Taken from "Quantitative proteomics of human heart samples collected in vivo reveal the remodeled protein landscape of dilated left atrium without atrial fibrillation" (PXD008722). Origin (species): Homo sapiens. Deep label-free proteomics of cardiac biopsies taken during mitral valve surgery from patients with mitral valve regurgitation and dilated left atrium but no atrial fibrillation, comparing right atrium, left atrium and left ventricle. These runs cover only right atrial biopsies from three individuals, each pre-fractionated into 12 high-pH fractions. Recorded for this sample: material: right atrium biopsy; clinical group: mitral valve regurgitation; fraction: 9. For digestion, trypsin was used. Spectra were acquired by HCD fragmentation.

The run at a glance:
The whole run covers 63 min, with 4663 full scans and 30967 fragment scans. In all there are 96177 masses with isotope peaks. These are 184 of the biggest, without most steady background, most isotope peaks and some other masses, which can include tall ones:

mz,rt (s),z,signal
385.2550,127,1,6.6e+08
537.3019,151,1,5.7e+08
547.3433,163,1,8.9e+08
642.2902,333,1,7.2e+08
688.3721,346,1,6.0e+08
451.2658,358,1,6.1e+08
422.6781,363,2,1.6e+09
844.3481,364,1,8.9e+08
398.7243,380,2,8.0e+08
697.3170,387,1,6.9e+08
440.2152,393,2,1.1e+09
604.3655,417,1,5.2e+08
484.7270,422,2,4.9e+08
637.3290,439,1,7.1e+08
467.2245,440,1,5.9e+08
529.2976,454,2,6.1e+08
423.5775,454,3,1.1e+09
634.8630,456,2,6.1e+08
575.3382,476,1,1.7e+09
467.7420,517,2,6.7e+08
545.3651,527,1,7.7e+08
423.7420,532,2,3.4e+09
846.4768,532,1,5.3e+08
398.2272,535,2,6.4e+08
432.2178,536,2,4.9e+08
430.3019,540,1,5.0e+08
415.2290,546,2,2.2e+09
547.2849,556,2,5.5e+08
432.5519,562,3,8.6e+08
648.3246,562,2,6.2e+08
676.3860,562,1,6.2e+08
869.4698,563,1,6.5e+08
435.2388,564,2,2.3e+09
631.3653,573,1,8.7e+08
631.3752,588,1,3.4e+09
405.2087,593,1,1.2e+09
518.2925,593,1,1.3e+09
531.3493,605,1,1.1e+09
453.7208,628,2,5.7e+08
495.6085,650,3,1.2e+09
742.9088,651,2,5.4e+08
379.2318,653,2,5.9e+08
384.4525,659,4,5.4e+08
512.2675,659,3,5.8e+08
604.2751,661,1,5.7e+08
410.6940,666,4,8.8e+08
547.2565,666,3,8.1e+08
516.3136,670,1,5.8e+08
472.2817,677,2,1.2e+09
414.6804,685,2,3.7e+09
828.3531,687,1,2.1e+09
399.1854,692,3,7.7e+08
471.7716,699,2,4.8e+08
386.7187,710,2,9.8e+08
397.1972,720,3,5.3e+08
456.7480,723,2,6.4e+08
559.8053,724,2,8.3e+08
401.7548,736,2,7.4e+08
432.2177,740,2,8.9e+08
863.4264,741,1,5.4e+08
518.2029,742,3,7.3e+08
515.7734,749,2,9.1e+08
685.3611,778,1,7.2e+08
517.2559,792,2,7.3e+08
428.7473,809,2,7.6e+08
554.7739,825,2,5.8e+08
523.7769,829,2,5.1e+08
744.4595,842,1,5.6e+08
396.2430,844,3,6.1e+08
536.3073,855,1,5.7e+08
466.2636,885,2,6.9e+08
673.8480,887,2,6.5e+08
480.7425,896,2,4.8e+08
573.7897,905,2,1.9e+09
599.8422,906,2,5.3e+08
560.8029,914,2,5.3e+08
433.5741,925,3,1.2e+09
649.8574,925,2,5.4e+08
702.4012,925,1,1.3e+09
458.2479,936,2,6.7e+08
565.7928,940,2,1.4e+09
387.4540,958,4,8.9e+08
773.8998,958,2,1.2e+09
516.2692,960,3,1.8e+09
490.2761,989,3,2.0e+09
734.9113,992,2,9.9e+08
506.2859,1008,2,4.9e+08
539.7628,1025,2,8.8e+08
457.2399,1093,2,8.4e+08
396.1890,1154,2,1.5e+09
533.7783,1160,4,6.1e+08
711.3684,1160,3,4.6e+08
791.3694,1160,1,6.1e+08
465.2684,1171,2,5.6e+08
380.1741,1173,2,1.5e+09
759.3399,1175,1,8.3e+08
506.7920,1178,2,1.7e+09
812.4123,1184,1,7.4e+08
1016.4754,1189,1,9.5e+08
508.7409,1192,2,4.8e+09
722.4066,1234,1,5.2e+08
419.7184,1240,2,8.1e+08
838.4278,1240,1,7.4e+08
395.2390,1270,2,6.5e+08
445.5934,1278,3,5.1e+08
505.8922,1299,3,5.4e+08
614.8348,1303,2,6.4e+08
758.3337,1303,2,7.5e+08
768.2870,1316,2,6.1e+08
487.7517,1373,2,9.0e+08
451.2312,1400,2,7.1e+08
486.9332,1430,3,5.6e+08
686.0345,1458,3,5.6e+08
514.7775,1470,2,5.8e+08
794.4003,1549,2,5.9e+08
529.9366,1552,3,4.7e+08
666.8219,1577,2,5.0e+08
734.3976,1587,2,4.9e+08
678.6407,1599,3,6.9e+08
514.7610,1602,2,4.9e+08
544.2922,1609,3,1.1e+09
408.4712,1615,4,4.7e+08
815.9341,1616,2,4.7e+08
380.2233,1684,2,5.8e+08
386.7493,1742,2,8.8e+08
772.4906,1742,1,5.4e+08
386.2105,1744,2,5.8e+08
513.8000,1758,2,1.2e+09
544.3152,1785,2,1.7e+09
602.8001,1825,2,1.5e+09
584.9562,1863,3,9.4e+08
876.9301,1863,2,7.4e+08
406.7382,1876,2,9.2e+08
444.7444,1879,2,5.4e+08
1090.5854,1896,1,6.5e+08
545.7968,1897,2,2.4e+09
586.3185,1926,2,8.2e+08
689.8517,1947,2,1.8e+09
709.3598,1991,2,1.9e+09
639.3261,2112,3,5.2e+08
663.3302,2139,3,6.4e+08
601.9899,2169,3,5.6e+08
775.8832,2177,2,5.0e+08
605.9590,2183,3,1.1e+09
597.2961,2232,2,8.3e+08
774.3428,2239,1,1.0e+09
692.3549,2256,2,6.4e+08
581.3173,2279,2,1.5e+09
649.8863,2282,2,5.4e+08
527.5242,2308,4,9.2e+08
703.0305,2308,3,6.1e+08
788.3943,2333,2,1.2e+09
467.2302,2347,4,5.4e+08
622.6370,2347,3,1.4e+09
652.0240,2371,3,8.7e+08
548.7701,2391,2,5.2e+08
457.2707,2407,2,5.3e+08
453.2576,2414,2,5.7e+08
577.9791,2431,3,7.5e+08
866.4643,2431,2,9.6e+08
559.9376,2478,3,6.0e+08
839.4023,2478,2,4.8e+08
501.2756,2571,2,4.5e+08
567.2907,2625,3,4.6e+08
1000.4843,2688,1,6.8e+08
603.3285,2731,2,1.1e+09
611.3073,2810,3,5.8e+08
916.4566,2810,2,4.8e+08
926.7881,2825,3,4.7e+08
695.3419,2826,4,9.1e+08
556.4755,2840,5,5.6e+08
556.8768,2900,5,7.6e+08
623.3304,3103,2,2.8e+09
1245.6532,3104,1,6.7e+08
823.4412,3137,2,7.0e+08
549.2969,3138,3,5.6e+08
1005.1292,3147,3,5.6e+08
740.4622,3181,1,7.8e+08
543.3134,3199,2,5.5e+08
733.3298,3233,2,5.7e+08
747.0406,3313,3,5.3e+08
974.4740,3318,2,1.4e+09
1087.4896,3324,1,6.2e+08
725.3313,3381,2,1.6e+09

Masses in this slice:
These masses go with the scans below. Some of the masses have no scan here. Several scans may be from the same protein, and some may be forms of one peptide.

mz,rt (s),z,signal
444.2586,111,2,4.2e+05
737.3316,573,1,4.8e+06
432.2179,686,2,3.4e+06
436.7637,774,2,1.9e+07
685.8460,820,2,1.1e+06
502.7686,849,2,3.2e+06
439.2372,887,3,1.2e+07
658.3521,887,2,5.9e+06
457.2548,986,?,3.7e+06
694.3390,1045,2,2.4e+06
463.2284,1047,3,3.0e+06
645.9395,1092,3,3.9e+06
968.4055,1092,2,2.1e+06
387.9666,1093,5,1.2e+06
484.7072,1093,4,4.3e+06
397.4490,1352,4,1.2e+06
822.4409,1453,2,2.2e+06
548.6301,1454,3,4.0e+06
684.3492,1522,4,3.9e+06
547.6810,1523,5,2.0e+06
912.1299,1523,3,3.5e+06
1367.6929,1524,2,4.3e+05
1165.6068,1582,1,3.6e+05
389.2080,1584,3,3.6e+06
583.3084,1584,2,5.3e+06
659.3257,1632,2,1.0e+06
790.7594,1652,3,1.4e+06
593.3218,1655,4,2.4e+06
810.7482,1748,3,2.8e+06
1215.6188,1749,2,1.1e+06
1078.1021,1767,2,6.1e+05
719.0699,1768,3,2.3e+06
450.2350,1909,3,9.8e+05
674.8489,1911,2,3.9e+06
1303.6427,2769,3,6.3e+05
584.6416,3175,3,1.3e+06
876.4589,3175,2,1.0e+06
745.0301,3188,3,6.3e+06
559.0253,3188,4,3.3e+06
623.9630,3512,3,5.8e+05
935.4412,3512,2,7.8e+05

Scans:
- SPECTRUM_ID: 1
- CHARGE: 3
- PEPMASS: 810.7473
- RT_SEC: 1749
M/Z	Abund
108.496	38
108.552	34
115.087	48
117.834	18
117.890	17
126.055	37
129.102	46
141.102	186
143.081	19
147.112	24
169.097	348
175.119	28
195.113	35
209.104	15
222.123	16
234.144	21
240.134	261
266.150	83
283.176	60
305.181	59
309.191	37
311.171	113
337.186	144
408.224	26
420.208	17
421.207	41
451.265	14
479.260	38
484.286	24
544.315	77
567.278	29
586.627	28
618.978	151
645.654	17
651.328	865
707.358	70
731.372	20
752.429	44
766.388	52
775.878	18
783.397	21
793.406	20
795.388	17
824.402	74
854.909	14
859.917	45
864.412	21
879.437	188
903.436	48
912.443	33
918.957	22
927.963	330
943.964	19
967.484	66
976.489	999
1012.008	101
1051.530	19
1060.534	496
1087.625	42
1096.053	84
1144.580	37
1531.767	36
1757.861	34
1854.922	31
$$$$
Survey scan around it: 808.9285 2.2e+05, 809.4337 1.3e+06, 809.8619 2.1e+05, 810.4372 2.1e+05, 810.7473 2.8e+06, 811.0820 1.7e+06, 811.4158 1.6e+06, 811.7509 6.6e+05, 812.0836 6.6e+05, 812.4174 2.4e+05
First choice: AAPAPAPPPEPERPKEVEFDASK, probability 99%
Annotation: 115.087 a2, 129.102 y1-H2O, 141.102 internal AP-CO, 143.081 b2, 147.112 y1, 169.097 internal AP, 195.113 internal PP, 222.123 b3-H2O, 234.144 y2, 240.134 b3, 266.150 internal PAP, 283.176 a4, 305.181 y3, 311.171 b4, 337.186 internal APAP, 408.224 b5, 420.208 y4, 421.207 internal PPPE, 451.265 a6, 479.260 b6, 567.278 y5, 766.388 y13++, 795.388 y7, 879.437 y15++, 918.957 y16-H2O++, 927.963 y16++, 967.484 y17-H2O++, 976.489 y17++, 1012.008 y18++, 1051.530 y19-H2O++, 1060.534 y19++, 1096.053 y20++, 1144.580 y21++, 1531.767 y13, 1757.861 y15, 1854.922 y16

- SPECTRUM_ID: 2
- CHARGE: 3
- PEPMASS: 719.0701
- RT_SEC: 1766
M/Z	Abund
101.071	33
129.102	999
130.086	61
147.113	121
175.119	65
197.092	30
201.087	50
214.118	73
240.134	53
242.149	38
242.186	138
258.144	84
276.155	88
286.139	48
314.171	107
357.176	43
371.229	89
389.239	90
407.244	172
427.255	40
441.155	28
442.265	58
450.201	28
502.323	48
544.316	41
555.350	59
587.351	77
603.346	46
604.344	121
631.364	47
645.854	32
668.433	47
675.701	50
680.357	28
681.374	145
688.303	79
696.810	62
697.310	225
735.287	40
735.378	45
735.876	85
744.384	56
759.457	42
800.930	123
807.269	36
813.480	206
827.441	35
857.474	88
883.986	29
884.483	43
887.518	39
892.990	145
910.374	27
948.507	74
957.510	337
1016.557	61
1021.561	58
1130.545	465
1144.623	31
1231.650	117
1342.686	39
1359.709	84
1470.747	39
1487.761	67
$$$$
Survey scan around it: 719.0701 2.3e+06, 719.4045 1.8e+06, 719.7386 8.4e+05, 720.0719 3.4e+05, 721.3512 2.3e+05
First choice: IKEALIQQSQEQKEILEK, probability 99%
Annotation: 101.071 Imm-Q, 129.102 y1-H2O, 130.086 y1-NH3, 147.113 y1, 201.087 internal EA, 242.149 internal IQ, 242.186 b2, 258.144 y2-H2O, 276.155 y2, 314.171 internal EAL, 371.229 b3, 389.239 y3, 427.255 internal EALI, 442.265 b4, 502.323 y4, 555.350 b5, 631.364 y5, 668.433 b6, 680.357 y11++, 681.374 y17+++, 735.378 y12-H2O++, 735.876 y12-NH3++, 744.384 y12++, 759.457 y6, 800.930 y13++, 827.441 b14++, 857.474 y14++, 883.986 b15++, 884.483 y15-NH3++, 887.518 y7, 892.990 y15++, 948.507 y16-H2O++, 957.510 y16++, 1016.557 y8, 1021.561 y17++, 1144.623 y9, 1231.650 y10, 1342.686 y11-NH3, 1359.709 y11, 1470.747 y12-NH3, 1487.761 y12

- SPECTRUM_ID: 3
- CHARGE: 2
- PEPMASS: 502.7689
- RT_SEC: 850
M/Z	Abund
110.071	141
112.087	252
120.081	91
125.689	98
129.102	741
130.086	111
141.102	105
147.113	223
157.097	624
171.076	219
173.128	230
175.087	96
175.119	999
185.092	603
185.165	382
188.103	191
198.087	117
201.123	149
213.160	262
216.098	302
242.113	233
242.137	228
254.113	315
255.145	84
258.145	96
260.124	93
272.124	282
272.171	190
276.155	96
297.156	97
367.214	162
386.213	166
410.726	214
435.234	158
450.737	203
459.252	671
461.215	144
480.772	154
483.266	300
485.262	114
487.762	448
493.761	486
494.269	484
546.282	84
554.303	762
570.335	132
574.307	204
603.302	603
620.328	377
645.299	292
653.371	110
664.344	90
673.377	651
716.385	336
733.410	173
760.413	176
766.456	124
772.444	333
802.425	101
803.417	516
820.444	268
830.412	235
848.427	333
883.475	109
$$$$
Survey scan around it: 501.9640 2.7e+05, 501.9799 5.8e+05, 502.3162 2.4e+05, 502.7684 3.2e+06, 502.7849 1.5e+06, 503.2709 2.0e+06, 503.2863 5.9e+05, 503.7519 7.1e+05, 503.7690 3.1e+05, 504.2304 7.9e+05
First choice: SPSLGTMRR, probability 99%
Annotation: 112.087 Imm-R-NH3, 157.097 a2, 173.128 internal SL-CO, 175.119 y1, 185.092 b2, 201.123 internal SL, 254.113 b3-H2O, 258.145 internal SLG, 272.124 b3, 367.214 y6++, 410.726 y7++, 450.737 y8-NH3++, 459.252 y8++, 493.761 precursor-H2O++, 546.282 y4-NH3, 603.302 y5-NH3, 620.328 y5, 716.385 y6-NH3, 733.410 y6, 802.425 a8, 803.417 y7-NH3, 820.444 y7, 830.412 b8

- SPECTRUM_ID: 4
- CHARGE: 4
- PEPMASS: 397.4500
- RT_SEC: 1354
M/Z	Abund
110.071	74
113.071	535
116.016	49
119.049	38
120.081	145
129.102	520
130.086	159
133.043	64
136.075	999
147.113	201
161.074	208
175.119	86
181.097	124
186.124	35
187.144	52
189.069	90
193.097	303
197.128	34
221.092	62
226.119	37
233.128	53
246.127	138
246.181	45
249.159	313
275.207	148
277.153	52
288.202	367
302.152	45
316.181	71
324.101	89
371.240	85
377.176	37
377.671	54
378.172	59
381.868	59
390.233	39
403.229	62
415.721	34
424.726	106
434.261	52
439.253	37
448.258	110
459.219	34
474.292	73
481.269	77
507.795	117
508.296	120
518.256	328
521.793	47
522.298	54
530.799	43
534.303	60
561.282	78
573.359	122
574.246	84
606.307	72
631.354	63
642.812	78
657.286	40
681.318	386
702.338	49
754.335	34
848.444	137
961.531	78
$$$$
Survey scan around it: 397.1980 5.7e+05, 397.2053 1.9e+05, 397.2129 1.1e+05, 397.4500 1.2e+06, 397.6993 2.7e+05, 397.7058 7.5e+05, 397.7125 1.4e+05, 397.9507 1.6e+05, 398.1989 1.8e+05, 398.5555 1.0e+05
First choice: GMIYC[Carbamidomethyl]LGGKTDDKK with an M+1 precursor, probability 99%
Annotation: 129.102 y1-H2O, 130.086 y1-NH3, 133.043 Imm-C(cam), 136.075 Imm-Y, 147.113 y1, 161.074 a2, 189.069 b2, 275.207 y2, 302.152 b3, 390.233 y3, 415.721 y8-H2O++, 424.726 y8++, 481.269 y9++, 561.282 y10++, 606.307 y5, 642.812 y11++, 848.444 y8, 961.531 y9

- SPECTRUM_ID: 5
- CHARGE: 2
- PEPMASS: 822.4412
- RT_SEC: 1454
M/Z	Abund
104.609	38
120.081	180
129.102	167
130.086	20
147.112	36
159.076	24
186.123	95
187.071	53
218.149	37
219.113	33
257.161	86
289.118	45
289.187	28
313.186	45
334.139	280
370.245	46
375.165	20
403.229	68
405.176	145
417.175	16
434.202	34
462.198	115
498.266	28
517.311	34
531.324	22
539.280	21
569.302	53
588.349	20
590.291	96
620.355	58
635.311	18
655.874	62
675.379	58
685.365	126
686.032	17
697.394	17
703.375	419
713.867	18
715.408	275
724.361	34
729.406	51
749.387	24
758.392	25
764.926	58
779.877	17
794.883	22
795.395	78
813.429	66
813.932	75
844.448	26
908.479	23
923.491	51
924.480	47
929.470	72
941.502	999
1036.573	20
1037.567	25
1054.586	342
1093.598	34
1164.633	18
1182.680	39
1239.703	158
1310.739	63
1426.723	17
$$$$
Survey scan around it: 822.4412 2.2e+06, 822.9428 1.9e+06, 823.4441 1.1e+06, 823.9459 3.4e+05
First choice: DAFAGKLPEPSKNAAK, probability 99%
Annotation: 120.081 Imm-F, 129.102 y1-H2O, 130.086 y1-NH3, 147.112 y1, 159.076 a2, 186.123 internal GK, 187.071 b2, 218.149 y2, 219.113 internal AF, 257.161 internal AGK, 289.187 y3, 313.186 internal PSK, 334.139 b3, 370.245 internal AGKL, 403.229 y4, 405.176 b4, 434.202 a5, 462.198 b5, 498.266 internal PSKNA, 531.324 y5, 539.280 internal PEPSK, 569.302 internal PSKNAA, 590.291 b6, 620.355 y12++, 655.874 y13++, 675.379 a7, 685.365 b7-H2O, 697.394 y7-H2O, 703.375 b7, 713.867 b14++, 715.408 y7, 729.406 y14++, 749.387 b15++, 764.926 y15++, 813.429 precursor-H2O++, 813.932 precursor-NH3++, 844.448 y8, 923.491 y9-H2O, 924.480 y9-NH3, 929.470 b9, 941.502 y9, 1036.573 y10-H2O, 1037.567 y10-NH3, 1054.586 y10, 1182.680 y11, 1239.703 y12, 1310.739 y13, 1426.723 b14

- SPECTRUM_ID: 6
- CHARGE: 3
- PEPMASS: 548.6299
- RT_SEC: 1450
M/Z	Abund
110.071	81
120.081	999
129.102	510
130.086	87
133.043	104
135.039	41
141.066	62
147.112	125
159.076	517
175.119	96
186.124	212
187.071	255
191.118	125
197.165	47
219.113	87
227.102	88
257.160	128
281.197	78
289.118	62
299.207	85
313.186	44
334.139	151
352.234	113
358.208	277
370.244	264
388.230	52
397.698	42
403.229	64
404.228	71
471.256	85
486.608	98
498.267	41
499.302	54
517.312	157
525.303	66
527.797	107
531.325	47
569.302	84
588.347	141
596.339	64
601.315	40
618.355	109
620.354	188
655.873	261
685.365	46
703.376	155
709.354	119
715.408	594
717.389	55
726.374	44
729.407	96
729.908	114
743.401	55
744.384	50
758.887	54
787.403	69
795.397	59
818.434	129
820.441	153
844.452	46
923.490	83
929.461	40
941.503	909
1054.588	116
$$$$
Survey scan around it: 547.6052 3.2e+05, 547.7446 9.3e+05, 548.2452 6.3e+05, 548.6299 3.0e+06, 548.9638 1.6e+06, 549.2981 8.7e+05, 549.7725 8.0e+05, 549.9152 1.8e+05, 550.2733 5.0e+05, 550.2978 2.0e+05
Same neutral mass as scan 5, in a different charge state and at about the same time. The peaks in common include that scan's y5, y7, y8, y9, y10, y12++, y13++ and y14++.
First choice: DAFAGKLPEPSKNAAK, probability 99%
Annotation: 120.081 Imm-F, 129.102 y1-H2O, 130.086 y1-NH3, 147.112 y1, 159.076 a2, 186.124 internal GK, 187.071 b2, 191.118 internal AF-CO, 219.113 internal AF, 227.102 internal PE, 257.160 internal AGK, 299.207 internal GKL, 313.186 internal PSK, 334.139 b3, 358.208 y7++, 370.244 internal AGKL, 403.229 y4, 404.228 internal FAGK, 471.256 y9++, 486.608 y14+++, 498.267 internal PSKNA, 527.797 y10++, 531.325 y5, 569.302 internal PSKNAA, 618.355 y6, 620.354 y12++, 655.873 y13++, 685.365 b7-H2O, 703.376 b7, 715.408 y7, 729.407 y14++, 729.908 y14++ M+1, 844.452 y8, 923.490 y9-H2O, 941.503 y9, 1054.588 y10

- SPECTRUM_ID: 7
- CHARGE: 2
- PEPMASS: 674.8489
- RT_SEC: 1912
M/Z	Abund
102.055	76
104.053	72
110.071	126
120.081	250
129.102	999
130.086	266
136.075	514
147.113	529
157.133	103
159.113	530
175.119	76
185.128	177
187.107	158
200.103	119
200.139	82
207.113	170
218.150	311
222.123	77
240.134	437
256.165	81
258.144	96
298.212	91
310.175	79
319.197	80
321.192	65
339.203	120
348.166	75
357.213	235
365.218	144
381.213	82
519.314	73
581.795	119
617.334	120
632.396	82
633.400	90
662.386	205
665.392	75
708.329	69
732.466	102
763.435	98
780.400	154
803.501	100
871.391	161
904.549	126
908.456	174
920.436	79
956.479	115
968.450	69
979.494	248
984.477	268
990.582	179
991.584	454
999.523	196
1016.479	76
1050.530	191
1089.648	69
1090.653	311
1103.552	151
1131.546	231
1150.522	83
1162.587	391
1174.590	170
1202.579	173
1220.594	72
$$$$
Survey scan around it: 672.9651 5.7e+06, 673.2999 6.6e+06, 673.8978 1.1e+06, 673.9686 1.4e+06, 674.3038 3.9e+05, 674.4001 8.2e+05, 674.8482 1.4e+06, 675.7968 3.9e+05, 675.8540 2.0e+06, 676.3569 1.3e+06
First choice: SVYSDRYIFAK, probability 99%
Annotation: 120.081 Imm-F, 129.102 y1-H2O, 130.086 y1-NH3, 136.075 Imm-Y, 147.113 y1, 159.113 a2, 187.107 b2, 200.139 y2-H2O, 218.150 y2, 365.218 y3, 581.795 y9++, 708.329 b6, 871.391 b7, 956.479 a8, 984.477 b8, 999.523 y8, 1103.552 a9, 1131.546 b9, 1162.587 y9, 1174.590 a10, 1202.579 b10
Looks chimeric with: ALIAAQYSGAQVR (2+), giving 175.119 y1, 185.128 b2, 298.212 b3, 617.334 y6, 780.400 y7, 908.456 y8, 979.494 y9, 1050.530 y10

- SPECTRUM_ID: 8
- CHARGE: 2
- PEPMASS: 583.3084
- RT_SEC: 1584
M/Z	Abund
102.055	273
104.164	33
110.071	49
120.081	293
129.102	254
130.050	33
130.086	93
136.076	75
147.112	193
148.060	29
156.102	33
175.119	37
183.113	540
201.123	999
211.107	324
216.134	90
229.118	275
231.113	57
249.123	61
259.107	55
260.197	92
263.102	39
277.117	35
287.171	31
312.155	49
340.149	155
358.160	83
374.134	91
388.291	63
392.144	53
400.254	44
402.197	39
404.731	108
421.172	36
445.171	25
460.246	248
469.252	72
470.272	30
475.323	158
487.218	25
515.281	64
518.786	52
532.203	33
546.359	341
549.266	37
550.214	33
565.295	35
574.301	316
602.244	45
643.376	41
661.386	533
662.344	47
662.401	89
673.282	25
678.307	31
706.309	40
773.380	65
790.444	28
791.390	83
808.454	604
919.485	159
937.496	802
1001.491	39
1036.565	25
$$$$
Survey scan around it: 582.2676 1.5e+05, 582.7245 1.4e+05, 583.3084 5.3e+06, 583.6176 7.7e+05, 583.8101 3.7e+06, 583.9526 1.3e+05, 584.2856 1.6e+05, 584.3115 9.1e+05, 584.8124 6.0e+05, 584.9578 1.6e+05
First choice: EVEFDASKIK, probability 99%
Annotation: 102.055 a1, 120.081 Imm-F, 129.102 y1-H2O, 130.086 y1-NH3, 147.112 y1, 201.123 a2, 211.107 b2-H2O, 216.134 internal SK, 229.118 b2, 249.123 internal EF-CO, 259.107 internal EF-H2O, 260.197 y2, 263.102 internal FD, 277.117 internal EF, 287.171 internal ASK, 340.149 b3-H2O, 358.160 b3, 374.134 internal EFD-H2O, 388.291 y3, 392.144 internal EFD, 400.254 internal ASKI, 402.197 internal DASK, 404.731 y7++, 421.172 internal FDAS, 460.246 y8-H2O++, 469.252 y8++, 475.323 y4, 487.218 b4-H2O, 518.786 y9++, 546.359 y5, 574.301 precursor-H2O++, 602.244 b5-H2O, 643.376 y6-H2O, 661.386 y6, 673.282 b6-H2O, 790.444 y7-H2O, 808.454 y7, 919.485 y8-H2O, 937.496 y8, 1001.491 b9-H2O, 1036.565 y9

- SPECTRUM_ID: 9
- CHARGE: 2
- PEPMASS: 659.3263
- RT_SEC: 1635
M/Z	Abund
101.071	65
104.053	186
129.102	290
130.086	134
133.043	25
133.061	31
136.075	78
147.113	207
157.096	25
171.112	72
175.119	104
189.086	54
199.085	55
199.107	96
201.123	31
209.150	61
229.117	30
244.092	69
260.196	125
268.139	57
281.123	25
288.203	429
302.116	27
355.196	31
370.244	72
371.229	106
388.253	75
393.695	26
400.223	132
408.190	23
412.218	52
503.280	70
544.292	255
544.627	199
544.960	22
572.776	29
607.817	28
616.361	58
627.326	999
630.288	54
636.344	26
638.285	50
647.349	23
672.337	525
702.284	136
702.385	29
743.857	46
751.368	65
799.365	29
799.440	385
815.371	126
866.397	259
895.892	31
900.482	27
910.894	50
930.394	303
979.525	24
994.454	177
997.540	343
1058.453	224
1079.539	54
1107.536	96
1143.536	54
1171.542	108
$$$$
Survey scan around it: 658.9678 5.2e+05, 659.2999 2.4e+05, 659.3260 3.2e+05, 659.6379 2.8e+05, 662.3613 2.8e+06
First choice: [Gln->pyro-Glu]-QRM[Oxidation]ESALDQLK, probability 99%
Annotation: 101.071 Imm-Q, 104.053 Imm-M, 129.102 y1-H2O, 130.086 y1-NH3, 147.113 y1, 260.196 y2, 268.139 b2, 370.244 y3-H2O, 371.229 y3-NH3, 388.253 y3, 408.190 b7++, 503.280 y4, 616.361 y5, 627.326 precursor-CH4SO++, 638.285 b6-CH4SO, 702.284 b6, 751.368 b7-CH4SO, 815.371 b7, 866.397 b8-CH4SO, 930.394 b8, 994.454 b9-CH4SO, 1058.453 b9, 1107.536 b10-CH4SO, 1143.536 a10, 1171.542 b10

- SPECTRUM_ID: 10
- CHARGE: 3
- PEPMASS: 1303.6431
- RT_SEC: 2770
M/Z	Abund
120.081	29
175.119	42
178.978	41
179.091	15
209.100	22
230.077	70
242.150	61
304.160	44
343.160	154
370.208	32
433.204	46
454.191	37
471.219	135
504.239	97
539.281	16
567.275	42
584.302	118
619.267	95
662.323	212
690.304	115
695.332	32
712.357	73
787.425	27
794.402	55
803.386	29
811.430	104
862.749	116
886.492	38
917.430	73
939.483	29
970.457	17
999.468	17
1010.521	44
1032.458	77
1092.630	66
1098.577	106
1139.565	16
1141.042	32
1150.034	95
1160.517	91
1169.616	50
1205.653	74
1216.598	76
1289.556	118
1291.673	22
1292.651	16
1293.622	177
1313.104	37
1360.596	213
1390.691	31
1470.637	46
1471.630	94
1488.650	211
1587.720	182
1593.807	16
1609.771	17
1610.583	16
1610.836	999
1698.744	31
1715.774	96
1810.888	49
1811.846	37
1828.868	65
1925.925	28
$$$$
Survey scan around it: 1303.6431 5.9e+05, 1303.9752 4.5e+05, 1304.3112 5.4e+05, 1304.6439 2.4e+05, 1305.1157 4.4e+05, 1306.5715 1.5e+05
First choice: QELEETHVSITQEKNDLALQLQAEQDNLADAEER with an M+1 precursor, probability 80% or anything else, probability 20%
Annotation: 175.119 y1, 304.160 y2, 343.160 internal NDL, 370.208 internal QLQ, 433.204 y3, 471.219 internal QDNL, 504.239 y4, 619.267 y5, 690.304 y6, 803.386 y7, 917.430 y8, 1032.458 y9, 1160.517 y10, 1289.556 y11, 1360.596 y12, 1470.637 y13-H2O, 1471.630 y13-NH3, 1488.650 y13

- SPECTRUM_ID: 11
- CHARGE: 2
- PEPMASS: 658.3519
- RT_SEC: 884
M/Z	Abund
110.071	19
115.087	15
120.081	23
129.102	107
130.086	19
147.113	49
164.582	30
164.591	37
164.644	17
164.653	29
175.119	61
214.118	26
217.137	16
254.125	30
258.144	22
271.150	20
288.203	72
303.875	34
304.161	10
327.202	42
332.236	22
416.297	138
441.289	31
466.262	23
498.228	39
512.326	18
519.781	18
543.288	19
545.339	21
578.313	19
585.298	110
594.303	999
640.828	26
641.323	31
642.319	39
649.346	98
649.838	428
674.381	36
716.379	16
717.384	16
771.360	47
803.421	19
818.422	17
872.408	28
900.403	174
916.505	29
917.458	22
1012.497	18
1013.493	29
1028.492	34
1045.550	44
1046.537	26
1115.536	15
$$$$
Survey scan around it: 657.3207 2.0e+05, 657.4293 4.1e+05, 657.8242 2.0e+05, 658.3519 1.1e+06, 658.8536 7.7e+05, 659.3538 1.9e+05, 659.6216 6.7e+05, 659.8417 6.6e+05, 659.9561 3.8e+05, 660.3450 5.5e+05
First choice: NRELEEELRK, probability 99%
Annotation: 129.102 y1-H2O, 130.086 y1-NH3, 147.113 y1, 254.125 b2-NH3, 271.150 b2, 416.297 y3, 545.339 y4, 585.298 b9++, 642.319 b5, 649.346 precursor-H2O++, 649.838 precursor-NH3++, 674.381 y5, 771.360 b6, 803.421 y6, 872.408 a7, 900.403 b7, 916.505 y7, 1013.493 b8, 1045.550 y8

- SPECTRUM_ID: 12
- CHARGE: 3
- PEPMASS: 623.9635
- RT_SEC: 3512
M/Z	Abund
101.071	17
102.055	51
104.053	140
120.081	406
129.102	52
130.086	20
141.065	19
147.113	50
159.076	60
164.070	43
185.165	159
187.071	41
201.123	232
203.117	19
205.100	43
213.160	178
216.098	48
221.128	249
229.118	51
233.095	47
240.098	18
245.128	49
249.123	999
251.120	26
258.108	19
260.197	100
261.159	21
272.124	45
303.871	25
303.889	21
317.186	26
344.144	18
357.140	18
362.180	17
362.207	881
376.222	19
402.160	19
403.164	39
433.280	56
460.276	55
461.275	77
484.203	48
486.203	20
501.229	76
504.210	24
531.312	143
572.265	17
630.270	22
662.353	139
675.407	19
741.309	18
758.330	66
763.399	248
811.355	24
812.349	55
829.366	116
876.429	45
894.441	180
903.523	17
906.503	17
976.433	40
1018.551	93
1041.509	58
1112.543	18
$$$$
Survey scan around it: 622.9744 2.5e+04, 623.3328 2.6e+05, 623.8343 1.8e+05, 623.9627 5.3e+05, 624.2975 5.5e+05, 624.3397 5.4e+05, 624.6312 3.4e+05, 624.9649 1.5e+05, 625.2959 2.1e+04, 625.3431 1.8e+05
First choice: N[Deamidated]ATNVEQAFMTMAAEIK, probability 95%
Annotation: 101.071 Imm-Q, 102.055 Imm-E, 104.053 Imm-M, 120.081 Imm-F, 129.102 y1-H2O, 130.086 y1-NH3, 147.113 y1, 159.076 a2, 187.071 b2, 260.197 y2, 272.124 internal AAE, 402.160 b4, 403.164 internal MAAE, 460.276 y4, 484.203 b5-NH3, 501.229 b5, 531.312 y5, 630.270 b6, 662.353 y6, 741.309 b7-NH3, 758.330 b7, 763.399 y7, 811.355 b8-H2O, 829.366 b8, 876.429 y8-H2O, 894.441 y8, 976.433 b9, 1041.509 y9, 1112.543 y10

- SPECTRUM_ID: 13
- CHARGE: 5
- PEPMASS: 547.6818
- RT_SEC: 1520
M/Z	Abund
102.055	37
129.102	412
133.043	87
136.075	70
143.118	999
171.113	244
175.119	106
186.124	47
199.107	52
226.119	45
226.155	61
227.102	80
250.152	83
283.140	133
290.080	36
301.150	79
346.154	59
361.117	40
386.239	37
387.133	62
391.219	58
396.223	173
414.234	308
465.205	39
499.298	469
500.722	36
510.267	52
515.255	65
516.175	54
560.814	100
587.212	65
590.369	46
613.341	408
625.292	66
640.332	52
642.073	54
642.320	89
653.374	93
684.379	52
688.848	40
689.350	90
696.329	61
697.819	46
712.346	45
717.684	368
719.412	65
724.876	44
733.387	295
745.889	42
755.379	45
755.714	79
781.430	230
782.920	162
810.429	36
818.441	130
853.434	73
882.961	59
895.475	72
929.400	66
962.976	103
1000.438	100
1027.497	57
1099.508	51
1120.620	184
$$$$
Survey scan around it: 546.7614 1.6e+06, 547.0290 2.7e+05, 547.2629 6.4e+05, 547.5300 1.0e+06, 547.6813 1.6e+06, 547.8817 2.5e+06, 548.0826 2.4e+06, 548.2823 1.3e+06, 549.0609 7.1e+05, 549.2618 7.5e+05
First choice: AVGDKLPEC[Carbamidomethyl]EAVC[Carbamidomethyl]GKPKNPANPVQR, probability 99%
Annotation: 102.055 Imm-E, 133.043 Imm-C(cam), 143.118 a2, 171.113 b2, 175.119 y1, 186.124 internal GK, 199.107 internal PE-CO, 226.155 internal KP, 227.102 internal PE, 250.152 y4++, 283.140 internal NPA, 290.080 internal EC[Carbamidomethyl], 301.150 internal GDK, 346.154 internal C[Carbamidomethyl]GK, 361.117 internal C[Carbamidomethyl]EA, 387.133 internal PEC[Carbamidomethyl], 391.219 y7++, 414.234 internal GDKL, 499.298 y4, 516.175 internal PEC[Carbamidomethyl]E, 560.814 y10++, 587.212 internal PEC[Carbamidomethyl]EA, 613.341 y5, 642.320 y17+++, 653.374 y12++, 684.379 y6, 717.684 y19+++, 724.876 y13-NH3++, 733.387 y13++, 755.379 y20+++, 755.714 y20+++ M+1, 781.430 y7, 782.920 y14++, 810.429 b8, 818.441 y15++, 882.961 y16++, 895.475 y8, 962.976 y17++, 1027.497 y18++, 1099.508 b10, 1120.620 y10

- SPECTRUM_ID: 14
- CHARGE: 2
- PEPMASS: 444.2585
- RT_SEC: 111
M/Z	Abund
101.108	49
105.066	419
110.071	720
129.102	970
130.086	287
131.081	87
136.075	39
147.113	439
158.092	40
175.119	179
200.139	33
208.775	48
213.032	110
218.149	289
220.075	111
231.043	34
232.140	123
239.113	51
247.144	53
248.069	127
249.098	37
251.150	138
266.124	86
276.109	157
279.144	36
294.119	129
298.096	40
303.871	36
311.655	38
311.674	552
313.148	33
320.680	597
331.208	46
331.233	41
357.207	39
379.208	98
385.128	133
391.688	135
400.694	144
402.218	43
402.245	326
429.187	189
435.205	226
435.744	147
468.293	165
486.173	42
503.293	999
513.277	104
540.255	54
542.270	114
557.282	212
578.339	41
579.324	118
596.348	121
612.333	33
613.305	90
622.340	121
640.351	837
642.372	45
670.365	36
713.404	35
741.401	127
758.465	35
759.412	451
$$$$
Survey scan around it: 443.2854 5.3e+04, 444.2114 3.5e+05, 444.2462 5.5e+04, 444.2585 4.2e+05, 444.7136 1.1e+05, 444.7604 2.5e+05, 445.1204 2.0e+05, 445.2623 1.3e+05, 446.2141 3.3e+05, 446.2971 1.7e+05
First choice: KYQHLAK, probability 99%
Annotation: 101.108 a1, 110.071 Imm-H, 129.102 y1-H2O, 130.086 y1-NH3, 136.075 Imm-Y, 147.113 y1, 200.139 y2-H2O, 218.149 y2, 279.144 b4++, 331.233 y3, 379.208 internal QHL, 429.187 internal YQH, 435.744 precursor-NH3++, 468.293 y4, 540.255 b4-NH3, 542.270 internal YQHL, 557.282 b4, 579.324 y5-NH3, 596.348 y5, 642.372 a5, 670.365 b5, 713.404 a6, 741.401 b6, 759.412 y6

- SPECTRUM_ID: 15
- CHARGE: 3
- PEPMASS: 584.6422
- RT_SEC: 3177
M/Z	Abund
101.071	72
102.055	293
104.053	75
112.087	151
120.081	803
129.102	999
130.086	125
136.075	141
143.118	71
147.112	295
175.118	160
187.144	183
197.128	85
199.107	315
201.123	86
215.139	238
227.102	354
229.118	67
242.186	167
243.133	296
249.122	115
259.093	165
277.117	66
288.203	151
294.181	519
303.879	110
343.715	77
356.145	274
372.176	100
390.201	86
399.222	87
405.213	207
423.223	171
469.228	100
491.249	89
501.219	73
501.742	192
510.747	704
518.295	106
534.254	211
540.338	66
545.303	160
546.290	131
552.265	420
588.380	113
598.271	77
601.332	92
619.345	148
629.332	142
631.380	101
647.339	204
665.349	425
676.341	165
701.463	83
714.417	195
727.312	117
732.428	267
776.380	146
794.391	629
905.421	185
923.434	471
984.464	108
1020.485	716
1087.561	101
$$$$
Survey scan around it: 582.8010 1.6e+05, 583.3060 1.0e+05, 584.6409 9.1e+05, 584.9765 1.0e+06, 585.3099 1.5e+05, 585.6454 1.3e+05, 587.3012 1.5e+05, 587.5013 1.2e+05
First choice: IKIEFTPEQ[Deamidated]IEEFK, probability 99%
Annotation: 102.055 Imm-E, 120.081 Imm-F, 129.102 y1-H2O, 130.086 y1-NH3, 147.112 y1, 199.107 internal TP, 215.139 internal IE-CO, 227.102 internal PE, 242.186 b2, 243.133 internal IE, 249.122 internal FT, 259.093 internal EQ[Deamidated], 277.117 internal EF, 294.181 y2, 356.145 internal PEQ[Deamidated], 372.176 internal EQ[Deamidated]I, 390.201 internal IEF, 405.213 y3-H2O, 423.223 y3, 469.228 internal PEQ[Deamidated]I, 491.249 internal IEFT, 501.219 internal EQ[Deamidated]IE, 501.742 y8-H2O++, 510.747 y8++, 518.295 internal KIEF, 534.254 y4-H2O, 552.265 y4, 598.271 internal PEQ[Deamidated]IE, 631.380 b5, 647.339 y5-H2O, 665.349 y5, 714.417 b6-H2O, 727.312 internal PEQ[Deamidated]IEE, 732.428 b6, 776.380 y6-H2O, 794.391 y6, 905.421 y7-H2O, 923.434 y7, 1020.485 y8, 1087.561 b9

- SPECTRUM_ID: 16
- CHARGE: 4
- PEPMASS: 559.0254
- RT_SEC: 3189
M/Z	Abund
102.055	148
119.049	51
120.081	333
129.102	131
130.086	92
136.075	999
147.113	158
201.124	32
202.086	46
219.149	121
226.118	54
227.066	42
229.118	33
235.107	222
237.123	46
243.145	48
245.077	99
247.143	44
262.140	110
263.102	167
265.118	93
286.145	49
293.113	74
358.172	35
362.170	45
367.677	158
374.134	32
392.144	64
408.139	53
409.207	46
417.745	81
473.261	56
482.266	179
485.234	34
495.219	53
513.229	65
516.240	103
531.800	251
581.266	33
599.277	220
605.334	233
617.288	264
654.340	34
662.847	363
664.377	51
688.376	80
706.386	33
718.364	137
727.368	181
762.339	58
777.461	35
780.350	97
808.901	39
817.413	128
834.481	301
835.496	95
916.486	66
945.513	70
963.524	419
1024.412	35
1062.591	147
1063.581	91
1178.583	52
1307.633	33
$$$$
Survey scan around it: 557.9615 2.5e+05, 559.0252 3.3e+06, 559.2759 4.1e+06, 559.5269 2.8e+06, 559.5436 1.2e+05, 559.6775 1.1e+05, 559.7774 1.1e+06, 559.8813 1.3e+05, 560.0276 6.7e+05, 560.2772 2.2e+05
First choice: NKDTGTYEDFVEGLRVFDK, probability 99%
Annotation: 102.055 Imm-E, 120.081 Imm-F, 129.102 y1-H2O, 130.086 y1-NH3, 136.075 Imm-Y, 147.113 y1, 201.124 internal VE-CO, 219.149 internal FV-CO, 226.118 b2-NH3, 227.066 internal ED-H2O, 229.118 internal VE, 235.107 internal DF-CO, 237.123 internal TY-CO, 243.145 b2, 245.077 internal ED, 247.143 internal FV, 262.140 y2, 263.102 internal DF, 265.118 internal TY, 293.113 internal YE, 358.172 b3, 362.170 internal DFV, 374.134 internal EDF-H2O, 392.144 internal EDF, 408.139 internal YED, 409.207 y3, 417.745 y7++, 473.261 y8-H2O++, 482.266 y8++, 516.240 b5, 531.800 y9++, 599.277 b6-H2O, 605.334 y10++, 617.288 b6, 654.340 y11-NH3++, 662.847 y11++, 664.377 y5, 718.364 y12-H2O++, 727.368 y12++, 762.339 b7-H2O, 777.461 y6, 780.350 b7, 808.901 y13++, 834.481 y7, 945.513 y8-H2O, 963.524 y8, 1024.412 b9, 1062.591 y9

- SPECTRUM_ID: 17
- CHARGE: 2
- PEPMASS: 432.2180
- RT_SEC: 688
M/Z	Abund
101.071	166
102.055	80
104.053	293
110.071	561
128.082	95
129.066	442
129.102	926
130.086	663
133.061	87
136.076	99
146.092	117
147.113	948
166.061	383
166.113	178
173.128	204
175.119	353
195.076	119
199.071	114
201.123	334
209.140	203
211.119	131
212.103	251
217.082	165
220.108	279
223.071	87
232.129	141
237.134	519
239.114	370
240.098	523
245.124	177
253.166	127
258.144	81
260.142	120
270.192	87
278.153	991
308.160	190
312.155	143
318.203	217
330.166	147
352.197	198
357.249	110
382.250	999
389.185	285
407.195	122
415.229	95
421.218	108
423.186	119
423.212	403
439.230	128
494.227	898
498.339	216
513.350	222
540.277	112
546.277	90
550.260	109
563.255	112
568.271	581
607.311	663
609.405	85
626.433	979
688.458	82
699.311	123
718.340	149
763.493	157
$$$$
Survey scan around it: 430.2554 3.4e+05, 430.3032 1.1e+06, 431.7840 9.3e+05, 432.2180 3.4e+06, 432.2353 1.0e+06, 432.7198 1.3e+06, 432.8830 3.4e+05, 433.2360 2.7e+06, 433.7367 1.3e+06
First choice: QQLSEMK, probability 99%
Annotation: 101.071 a1, 102.055 Imm-E, 104.053 Imm-M, 129.102 y1-H2O, 130.086 y1-NH3, 147.113 y1, 173.128 internal LS-CO, 199.071 internal SE-H2O, 201.123 internal LS, 217.082 internal SE, 239.114 b2-H2O, 240.098 b2-NH3, 260.142 y2-H2O, 278.153 y2, 312.155 internal LSE-H2O, 330.166 internal LSE, 352.197 b3-H2O, 389.185 y3-H2O, 407.195 y3, 423.212 precursor-H2O++, 439.230 b4-H2O, 494.227 y4, 568.271 b5-H2O, 607.311 y5, 699.311 b6-H2O, 718.340 y6-NH3

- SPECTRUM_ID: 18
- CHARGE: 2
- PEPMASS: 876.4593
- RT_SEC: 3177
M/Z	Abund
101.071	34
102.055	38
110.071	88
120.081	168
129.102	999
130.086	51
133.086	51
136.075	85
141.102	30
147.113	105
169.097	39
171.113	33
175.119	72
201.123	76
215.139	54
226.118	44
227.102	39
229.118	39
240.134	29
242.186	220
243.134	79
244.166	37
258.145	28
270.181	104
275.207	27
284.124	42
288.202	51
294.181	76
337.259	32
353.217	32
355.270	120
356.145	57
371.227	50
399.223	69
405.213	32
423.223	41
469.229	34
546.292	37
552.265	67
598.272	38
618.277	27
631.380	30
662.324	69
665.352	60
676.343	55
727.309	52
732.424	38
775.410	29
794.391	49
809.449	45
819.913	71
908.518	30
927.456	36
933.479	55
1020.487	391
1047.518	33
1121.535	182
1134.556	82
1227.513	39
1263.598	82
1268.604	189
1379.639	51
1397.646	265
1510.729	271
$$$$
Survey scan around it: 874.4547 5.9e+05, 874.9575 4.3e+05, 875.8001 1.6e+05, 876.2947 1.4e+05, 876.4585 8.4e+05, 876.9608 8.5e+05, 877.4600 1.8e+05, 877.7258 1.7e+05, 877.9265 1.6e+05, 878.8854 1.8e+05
Same neutral mass as scan 15, at another charge and at about the same time. Recurring here: that scan's b6, y1, y2, y3, y4, y5, y6 and y8.
First choice: IKIEFTPEQ[Deamidated]IEEFK, probability 99%
Annotation: 102.055 Imm-E, 120.081 Imm-F, 129.102 y1-H2O, 130.086 y1-NH3, 147.113 y1, 215.139 internal IE-CO, 227.102 internal PE, 242.186 b2, 243.134 internal IE, 294.181 y2, 337.259 b3-H2O, 353.217 internal KIE-H2O, 355.270 b3, 356.145 internal PEQ[Deamidated], 371.227 internal KIE, 405.213 y3-H2O, 423.223 y3, 469.229 internal PEQ[Deamidated]I, 552.265 y4, 598.272 internal PEQ[Deamidated]IE, 631.380 b5, 665.352 y5, 727.309 internal PEQ[Deamidated]IEE, 732.424 b6, 794.391 y6, 819.913 y13++, 1020.487 y8, 1121.535 y9, 1268.604 y10, 1379.639 y11-H2O, 1397.646 y11, 1510.729 y12

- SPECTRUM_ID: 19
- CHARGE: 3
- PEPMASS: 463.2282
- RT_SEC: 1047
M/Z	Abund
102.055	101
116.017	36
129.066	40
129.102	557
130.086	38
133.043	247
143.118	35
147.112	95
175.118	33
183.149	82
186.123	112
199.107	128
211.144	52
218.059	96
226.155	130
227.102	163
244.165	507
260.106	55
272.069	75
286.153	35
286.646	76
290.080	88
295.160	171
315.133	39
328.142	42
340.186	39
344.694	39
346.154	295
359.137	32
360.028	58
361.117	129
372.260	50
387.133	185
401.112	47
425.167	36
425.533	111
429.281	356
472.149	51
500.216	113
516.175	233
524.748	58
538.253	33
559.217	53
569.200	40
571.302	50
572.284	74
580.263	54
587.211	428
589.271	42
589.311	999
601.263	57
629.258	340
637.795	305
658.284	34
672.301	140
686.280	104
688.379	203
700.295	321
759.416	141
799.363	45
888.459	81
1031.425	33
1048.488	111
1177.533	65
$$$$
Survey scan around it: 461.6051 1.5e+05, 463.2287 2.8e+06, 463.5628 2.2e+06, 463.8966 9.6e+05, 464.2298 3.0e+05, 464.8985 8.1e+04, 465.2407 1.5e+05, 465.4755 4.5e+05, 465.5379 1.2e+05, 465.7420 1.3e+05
First choice: LPEC[Carbamidomethyl]EAVC[Carbamidomethyl]GKPK, probability 99%
Annotation: 102.055 Imm-E, 129.102 y1-H2O, 130.086 y1-NH3, 133.043 Imm-C(cam), 147.112 y1, 183.149 a2, 186.123 internal GK, 199.107 internal PE-CO, 211.144 b2, 218.059 internal C[Carbamidomethyl]G, 226.155 y2-H2O, 227.102 internal PE, 244.165 y2, 260.106 internal VC[Carbamidomethyl], 272.069 internal EC[Carbamidomethyl]-H2O, 286.646 y5-NH3++, 290.080 internal EC[Carbamidomethyl], 295.160 y5++, 340.186 b3, 344.694 y6++, 346.154 internal C[Carbamidomethyl]GK, 361.117 internal C[Carbamidomethyl]EA, 372.260 y3, 387.133 internal PEC[Carbamidomethyl], 425.533 y11+++, 429.281 y4, 500.216 b4, 516.175 internal PEC[Carbamidomethyl]E, 524.748 y9++, 572.284 y5-NH3, 580.263 y10-H2O++, 587.211 internal PEC[Carbamidomethyl]EA, 589.271 y10++, 589.311 y5, 601.263 a5, 629.258 b5, 637.795 y11++, 672.301 a6, 686.280 internal PEC[Carbamidomethyl]EAV, 688.379 y6, 700.295 b6, 759.416 y7, 799.363 b7, 888.459 y8, 1048.488 y9, 1177.533 y10

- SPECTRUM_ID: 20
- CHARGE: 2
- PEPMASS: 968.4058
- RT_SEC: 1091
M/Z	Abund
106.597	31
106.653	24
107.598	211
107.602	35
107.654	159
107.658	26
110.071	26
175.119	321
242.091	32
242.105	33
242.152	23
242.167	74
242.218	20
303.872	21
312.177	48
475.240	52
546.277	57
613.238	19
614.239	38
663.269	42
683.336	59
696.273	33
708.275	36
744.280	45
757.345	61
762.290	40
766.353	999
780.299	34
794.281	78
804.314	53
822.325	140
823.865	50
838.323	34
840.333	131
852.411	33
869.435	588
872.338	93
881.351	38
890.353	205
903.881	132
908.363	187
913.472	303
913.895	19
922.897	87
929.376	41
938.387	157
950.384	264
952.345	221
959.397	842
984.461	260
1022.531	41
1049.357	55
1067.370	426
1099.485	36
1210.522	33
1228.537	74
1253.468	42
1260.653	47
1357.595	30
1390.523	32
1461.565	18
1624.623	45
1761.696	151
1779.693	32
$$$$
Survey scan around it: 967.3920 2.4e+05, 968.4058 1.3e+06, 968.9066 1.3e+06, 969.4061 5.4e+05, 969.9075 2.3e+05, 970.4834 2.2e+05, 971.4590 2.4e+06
First choice: EC[Carbamidomethyl]DFREDDSVHAYHR, probability 99%
Annotation: 110.071 Imm-H, 175.119 y1, 312.177 y2, 475.240 y3, 546.277 y4, 683.336 y5, 708.275 b5, 757.345 y12-H2O++, 766.353 y12++, 823.865 y13++, 852.411 y7-NH3, 869.435 y7, 872.338 b14-H2O++, 881.351 b14++, 903.881 y14++, 952.345 b7, 959.397 precursor-H2O++, 984.461 y8, 1049.357 b8-H2O, 1067.370 b8, 1099.485 y9, 1210.522 y10-H2O, 1228.537 y10, 1253.468 b10, 1390.523 b11, 1461.565 b12, 1624.623 b13, 1761.696 b14

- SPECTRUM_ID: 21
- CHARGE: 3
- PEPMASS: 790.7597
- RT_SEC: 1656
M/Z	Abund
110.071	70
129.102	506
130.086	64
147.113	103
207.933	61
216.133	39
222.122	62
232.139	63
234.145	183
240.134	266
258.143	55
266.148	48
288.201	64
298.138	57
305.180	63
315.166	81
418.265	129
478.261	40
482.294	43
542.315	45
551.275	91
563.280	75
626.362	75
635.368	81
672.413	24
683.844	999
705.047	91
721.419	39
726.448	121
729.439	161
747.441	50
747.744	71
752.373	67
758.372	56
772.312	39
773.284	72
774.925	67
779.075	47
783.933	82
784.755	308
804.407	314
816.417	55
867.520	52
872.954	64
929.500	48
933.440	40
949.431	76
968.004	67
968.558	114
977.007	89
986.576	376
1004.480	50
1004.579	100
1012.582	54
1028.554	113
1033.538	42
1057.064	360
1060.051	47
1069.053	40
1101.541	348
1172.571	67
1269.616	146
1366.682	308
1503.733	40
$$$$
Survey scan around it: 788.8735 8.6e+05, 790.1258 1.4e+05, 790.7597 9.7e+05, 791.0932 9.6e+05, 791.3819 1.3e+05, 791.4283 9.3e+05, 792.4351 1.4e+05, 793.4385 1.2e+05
First choice: EKGPTLLKHPPAPAEPSSDLASK, probability 99%
Annotation: 110.071 Imm-H, 129.102 y1-H2O, 130.086 y1-NH3, 147.113 y1, 216.133 y2-H2O, 234.145 y2, 240.134 b2-H2O, 258.143 b2, 266.148 internal PPA, 298.138 b3-NH3, 305.180 y3, 315.166 b3, 418.265 y4, 542.315 b10-H2O++, 551.275 y11++, 563.280 internal PPAPAE, 635.368 b12++, 683.844 y14++, 705.047 y21+++, 721.419 b7-H2O, 747.744 y22+++, 752.373 y15++, 774.925 b15-H2O++, 783.933 b15++, 784.755 precursor-H2O+++, 804.407 y8, 816.417 y16++, 867.520 b8, 872.954 y17++, 929.500 y18++, 933.440 y9, 968.004 b19-H2O++, 977.007 b19++, 986.576 b9-H2O, 1004.480 y10, 1004.579 b9, 1028.554 y20++, 1033.538 b20++, 1057.064 y21++, 1060.051 b21-H2O++, 1069.053 b21++, 1101.541 y11, 1172.571 y12, 1269.616 y13, 1366.682 y14, 1503.733 y15

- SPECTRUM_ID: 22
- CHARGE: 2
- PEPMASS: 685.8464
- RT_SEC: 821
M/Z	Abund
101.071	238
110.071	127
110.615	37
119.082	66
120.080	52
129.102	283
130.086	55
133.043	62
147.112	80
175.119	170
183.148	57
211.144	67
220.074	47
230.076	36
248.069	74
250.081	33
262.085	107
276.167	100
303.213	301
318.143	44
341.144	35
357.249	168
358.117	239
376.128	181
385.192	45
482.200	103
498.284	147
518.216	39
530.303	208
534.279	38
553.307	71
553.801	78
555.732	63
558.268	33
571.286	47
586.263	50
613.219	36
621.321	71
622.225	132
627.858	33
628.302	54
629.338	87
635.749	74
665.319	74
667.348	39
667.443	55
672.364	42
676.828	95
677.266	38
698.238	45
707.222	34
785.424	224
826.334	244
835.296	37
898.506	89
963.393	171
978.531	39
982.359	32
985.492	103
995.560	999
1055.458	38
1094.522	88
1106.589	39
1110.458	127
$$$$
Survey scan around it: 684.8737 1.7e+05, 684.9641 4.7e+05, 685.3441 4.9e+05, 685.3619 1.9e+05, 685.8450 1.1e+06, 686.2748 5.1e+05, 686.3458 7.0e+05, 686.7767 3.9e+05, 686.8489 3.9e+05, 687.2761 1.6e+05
First choice: C[Carbamidomethyl]SQPLVGPNDKR, probability 99%
Annotation: 101.071 Imm-Q, 133.043 a1, 175.119 y1, 183.148 internal PL-CO, 211.144 internal PL, 220.074 a2, 230.076 internal ND, 248.069 b2, 303.213 y2, 358.117 b3-H2O, 376.128 b3, 498.284 y9++, 553.307 y10-H2O++, 553.801 y10-NH3++, 558.268 a5, 586.263 b5, 629.338 y5, 785.424 y7, 898.506 y8, 978.531 y9-NH3, 995.560 y9, 1106.589 y10-NH3

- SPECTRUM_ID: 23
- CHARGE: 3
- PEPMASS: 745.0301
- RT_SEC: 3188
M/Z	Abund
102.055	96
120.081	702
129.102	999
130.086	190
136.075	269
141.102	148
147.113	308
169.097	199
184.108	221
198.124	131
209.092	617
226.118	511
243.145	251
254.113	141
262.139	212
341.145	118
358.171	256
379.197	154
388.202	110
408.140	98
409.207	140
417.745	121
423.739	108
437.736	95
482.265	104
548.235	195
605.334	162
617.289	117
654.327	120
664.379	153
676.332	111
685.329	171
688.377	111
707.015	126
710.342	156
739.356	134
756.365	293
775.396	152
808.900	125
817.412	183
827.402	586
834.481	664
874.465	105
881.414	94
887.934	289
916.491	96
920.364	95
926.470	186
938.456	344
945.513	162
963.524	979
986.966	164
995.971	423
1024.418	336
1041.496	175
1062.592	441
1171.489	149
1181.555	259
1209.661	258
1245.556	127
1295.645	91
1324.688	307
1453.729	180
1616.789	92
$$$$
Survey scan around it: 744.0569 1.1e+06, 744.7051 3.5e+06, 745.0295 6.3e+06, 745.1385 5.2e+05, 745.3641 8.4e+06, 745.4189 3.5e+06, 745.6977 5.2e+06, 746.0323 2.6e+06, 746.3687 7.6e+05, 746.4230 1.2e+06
The same neutral mass as scan 16, at another charge and at about the same time. Shared peaks include that scan's y5, y7, y7++, y8, y8++, y9, y10++ and y13++.
First choice: NKDTGTYEDFVEGLRVFDK, probability 99%
Annotation: 102.055 Imm-E, 120.081 Imm-F, 129.102 y1-H2O, 130.086 y1-NH3, 136.075 Imm-Y, 147.113 y1, 226.118 b2-NH3, 243.145 b2, 262.139 y2, 341.145 b3-NH3, 358.171 b3, 408.140 internal YED, 409.207 y3, 417.745 y7++, 482.265 y8++, 605.334 y10++, 617.289 b6, 664.379 y5, 707.015 y18+++, 739.356 precursor-NH3+++, 808.900 y13++, 834.481 y7, 887.934 y15++, 938.456 y16++, 945.513 y8-H2O, 963.524 y8, 986.966 y17-H2O++, 995.971 y17++, 1024.418 b9, 1062.592 y9, 1171.489 b10, 1209.661 y10, 1324.688 y11, 1453.729 y12, 1616.789 y13

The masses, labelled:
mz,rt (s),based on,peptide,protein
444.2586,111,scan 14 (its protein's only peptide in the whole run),KYQHLAK,KIAA1191 (rests on one peptide)
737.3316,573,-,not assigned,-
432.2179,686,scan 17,QQLSEMK,RRBP1
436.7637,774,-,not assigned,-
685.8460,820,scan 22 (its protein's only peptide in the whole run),C[Carbamidomethyl]SQPLVGPNDKR,MTMR1 (rests on one peptide)
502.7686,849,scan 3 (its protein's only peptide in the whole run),SPSLGTMRR,FN3K (rests on one peptide)
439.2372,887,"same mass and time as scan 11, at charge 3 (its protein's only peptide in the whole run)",NRELEEELRK,SPAG9 (rests on one peptide)
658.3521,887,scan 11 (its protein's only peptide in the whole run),NRELEEELRK,SPAG9 (rests on one peptide)
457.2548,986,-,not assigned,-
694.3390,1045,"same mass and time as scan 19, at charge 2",LPEC[Carbamidomethyl]EAVC[Carbamidomethyl]GKPK,HP (or a close relative)
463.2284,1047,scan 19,LPEC[Carbamidomethyl]EAVC[Carbamidomethyl]GKPK,HP (or a close relative)
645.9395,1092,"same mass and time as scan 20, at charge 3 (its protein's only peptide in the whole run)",EC[Carbamidomethyl]DFREDDSVHAYHR,ENDOG (rests on one peptide)
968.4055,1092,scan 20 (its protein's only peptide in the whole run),EC[Carbamidomethyl]DFREDDSVHAYHR,ENDOG (rests on one peptide)
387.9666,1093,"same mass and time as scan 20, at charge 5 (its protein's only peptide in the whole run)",EC[Carbamidomethyl]DFREDDSVHAYHR,ENDOG (rests on one peptide)
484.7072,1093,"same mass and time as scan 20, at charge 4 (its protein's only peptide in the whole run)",EC[Carbamidomethyl]DFREDDSVHAYHR,ENDOG (rests on one peptide)
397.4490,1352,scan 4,GMIYC[Carbamidomethyl]LGGKTDDKK with an M+1 precursor,KLHL41
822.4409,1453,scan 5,DAFAGKLPEPSKNAAK,KLHL41
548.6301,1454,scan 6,DAFAGKLPEPSKNAAK,KLHL41
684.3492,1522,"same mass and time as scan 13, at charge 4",AVGDKLPEC[Carbamidomethyl]EAVC[Carbamidomethyl]GKPKNPANPVQR,HP (or a close relative)
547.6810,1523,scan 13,AVGDKLPEC[Carbamidomethyl]EAVC[Carbamidomethyl]GKPKNPANPVQR,HP (or a close relative)
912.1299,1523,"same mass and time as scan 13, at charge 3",AVGDKLPEC[Carbamidomethyl]EAVC[Carbamidomethyl]GKPKNPANPVQR,HP (or a close relative)
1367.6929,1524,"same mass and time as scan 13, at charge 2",AVGDKLPEC[Carbamidomethyl]EAVC[Carbamidomethyl]GKPKNPANPVQR,HP (or a close relative)
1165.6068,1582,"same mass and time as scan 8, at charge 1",EVEFDASKIK,MYL3
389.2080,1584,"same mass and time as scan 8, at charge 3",EVEFDASKIK,MYL3
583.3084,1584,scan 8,EVEFDASKIK,MYL3
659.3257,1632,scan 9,[Gln->pyro-Glu]-QRM[Oxidation]ESALDQLK,TALDO1
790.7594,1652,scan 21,EKGPTLLKHPPAPAEPSSDLASK,RRBP1
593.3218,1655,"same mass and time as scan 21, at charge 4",EKGPTLLKHPPAPAEPSSDLASK,RRBP1
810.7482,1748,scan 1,AAPAPAPPPEPERPKEVEFDASK,MYL3
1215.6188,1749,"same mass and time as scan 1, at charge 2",AAPAPAPPPEPERPKEVEFDASK,MYL3
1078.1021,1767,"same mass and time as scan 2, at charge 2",IKEALIQQSQEQKEILEK,CCDC91
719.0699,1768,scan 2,IKEALIQQSQEQKEILEK,CCDC91
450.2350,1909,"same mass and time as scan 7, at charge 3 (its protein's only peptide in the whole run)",SVYSDRYIFAK,DGUOK (rests on one peptide)
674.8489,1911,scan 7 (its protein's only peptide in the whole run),SVYSDRYIFAK,DGUOK (rests on one peptide)
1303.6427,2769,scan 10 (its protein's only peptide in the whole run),QELEETHVSITQEKNDLALQLQAEQDNLADAEER with an M+1 precursor (uncertain),"MYH7B, if the peptide is right (rests on one peptide)"
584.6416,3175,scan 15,IKIEFTPEQ[Deamidated]IEEFK,MYL3
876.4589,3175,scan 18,IKIEFTPEQ[Deamidated]IEEFK,MYL3
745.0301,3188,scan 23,NKDTGTYEDFVEGLRVFDK,MYL3
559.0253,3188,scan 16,NKDTGTYEDFVEGLRVFDK,MYL3
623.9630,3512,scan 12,N[Deamidated]ATNVEQAFMTMAAEIK,RAB1B (or a close relative)
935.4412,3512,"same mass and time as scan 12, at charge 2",N[Deamidated]ATNVEQAFMTMAAEIK,RAB1B (or a close relative)

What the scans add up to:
- Scans 1, 8, 15, 16, 18 and 23: 4 peptides of Myosin light chain 3 (MYL3, P08590). These scans cover residues 19-55 and 124-142 of its 195 residues.
- Scans 4, 5 and 6: 2 peptides of Kelch-like protein 41 (KLHL41, O60662). These scans cover residues 257-272 and 447-460 of its 606 residues.
- Scans 13 and 19: 2 peptides of Haptoglobin (HP, P00738). These scans cover residues 137-161 of its 406 residues. Each could also come from a close relative.
- Scans 17 and 21: 2 peptides of Ribosome-binding protein 1 (RRBP1, Q9P2E9). These scans cover residues 1091-1113 and 1256-1262 of its 1410 residues.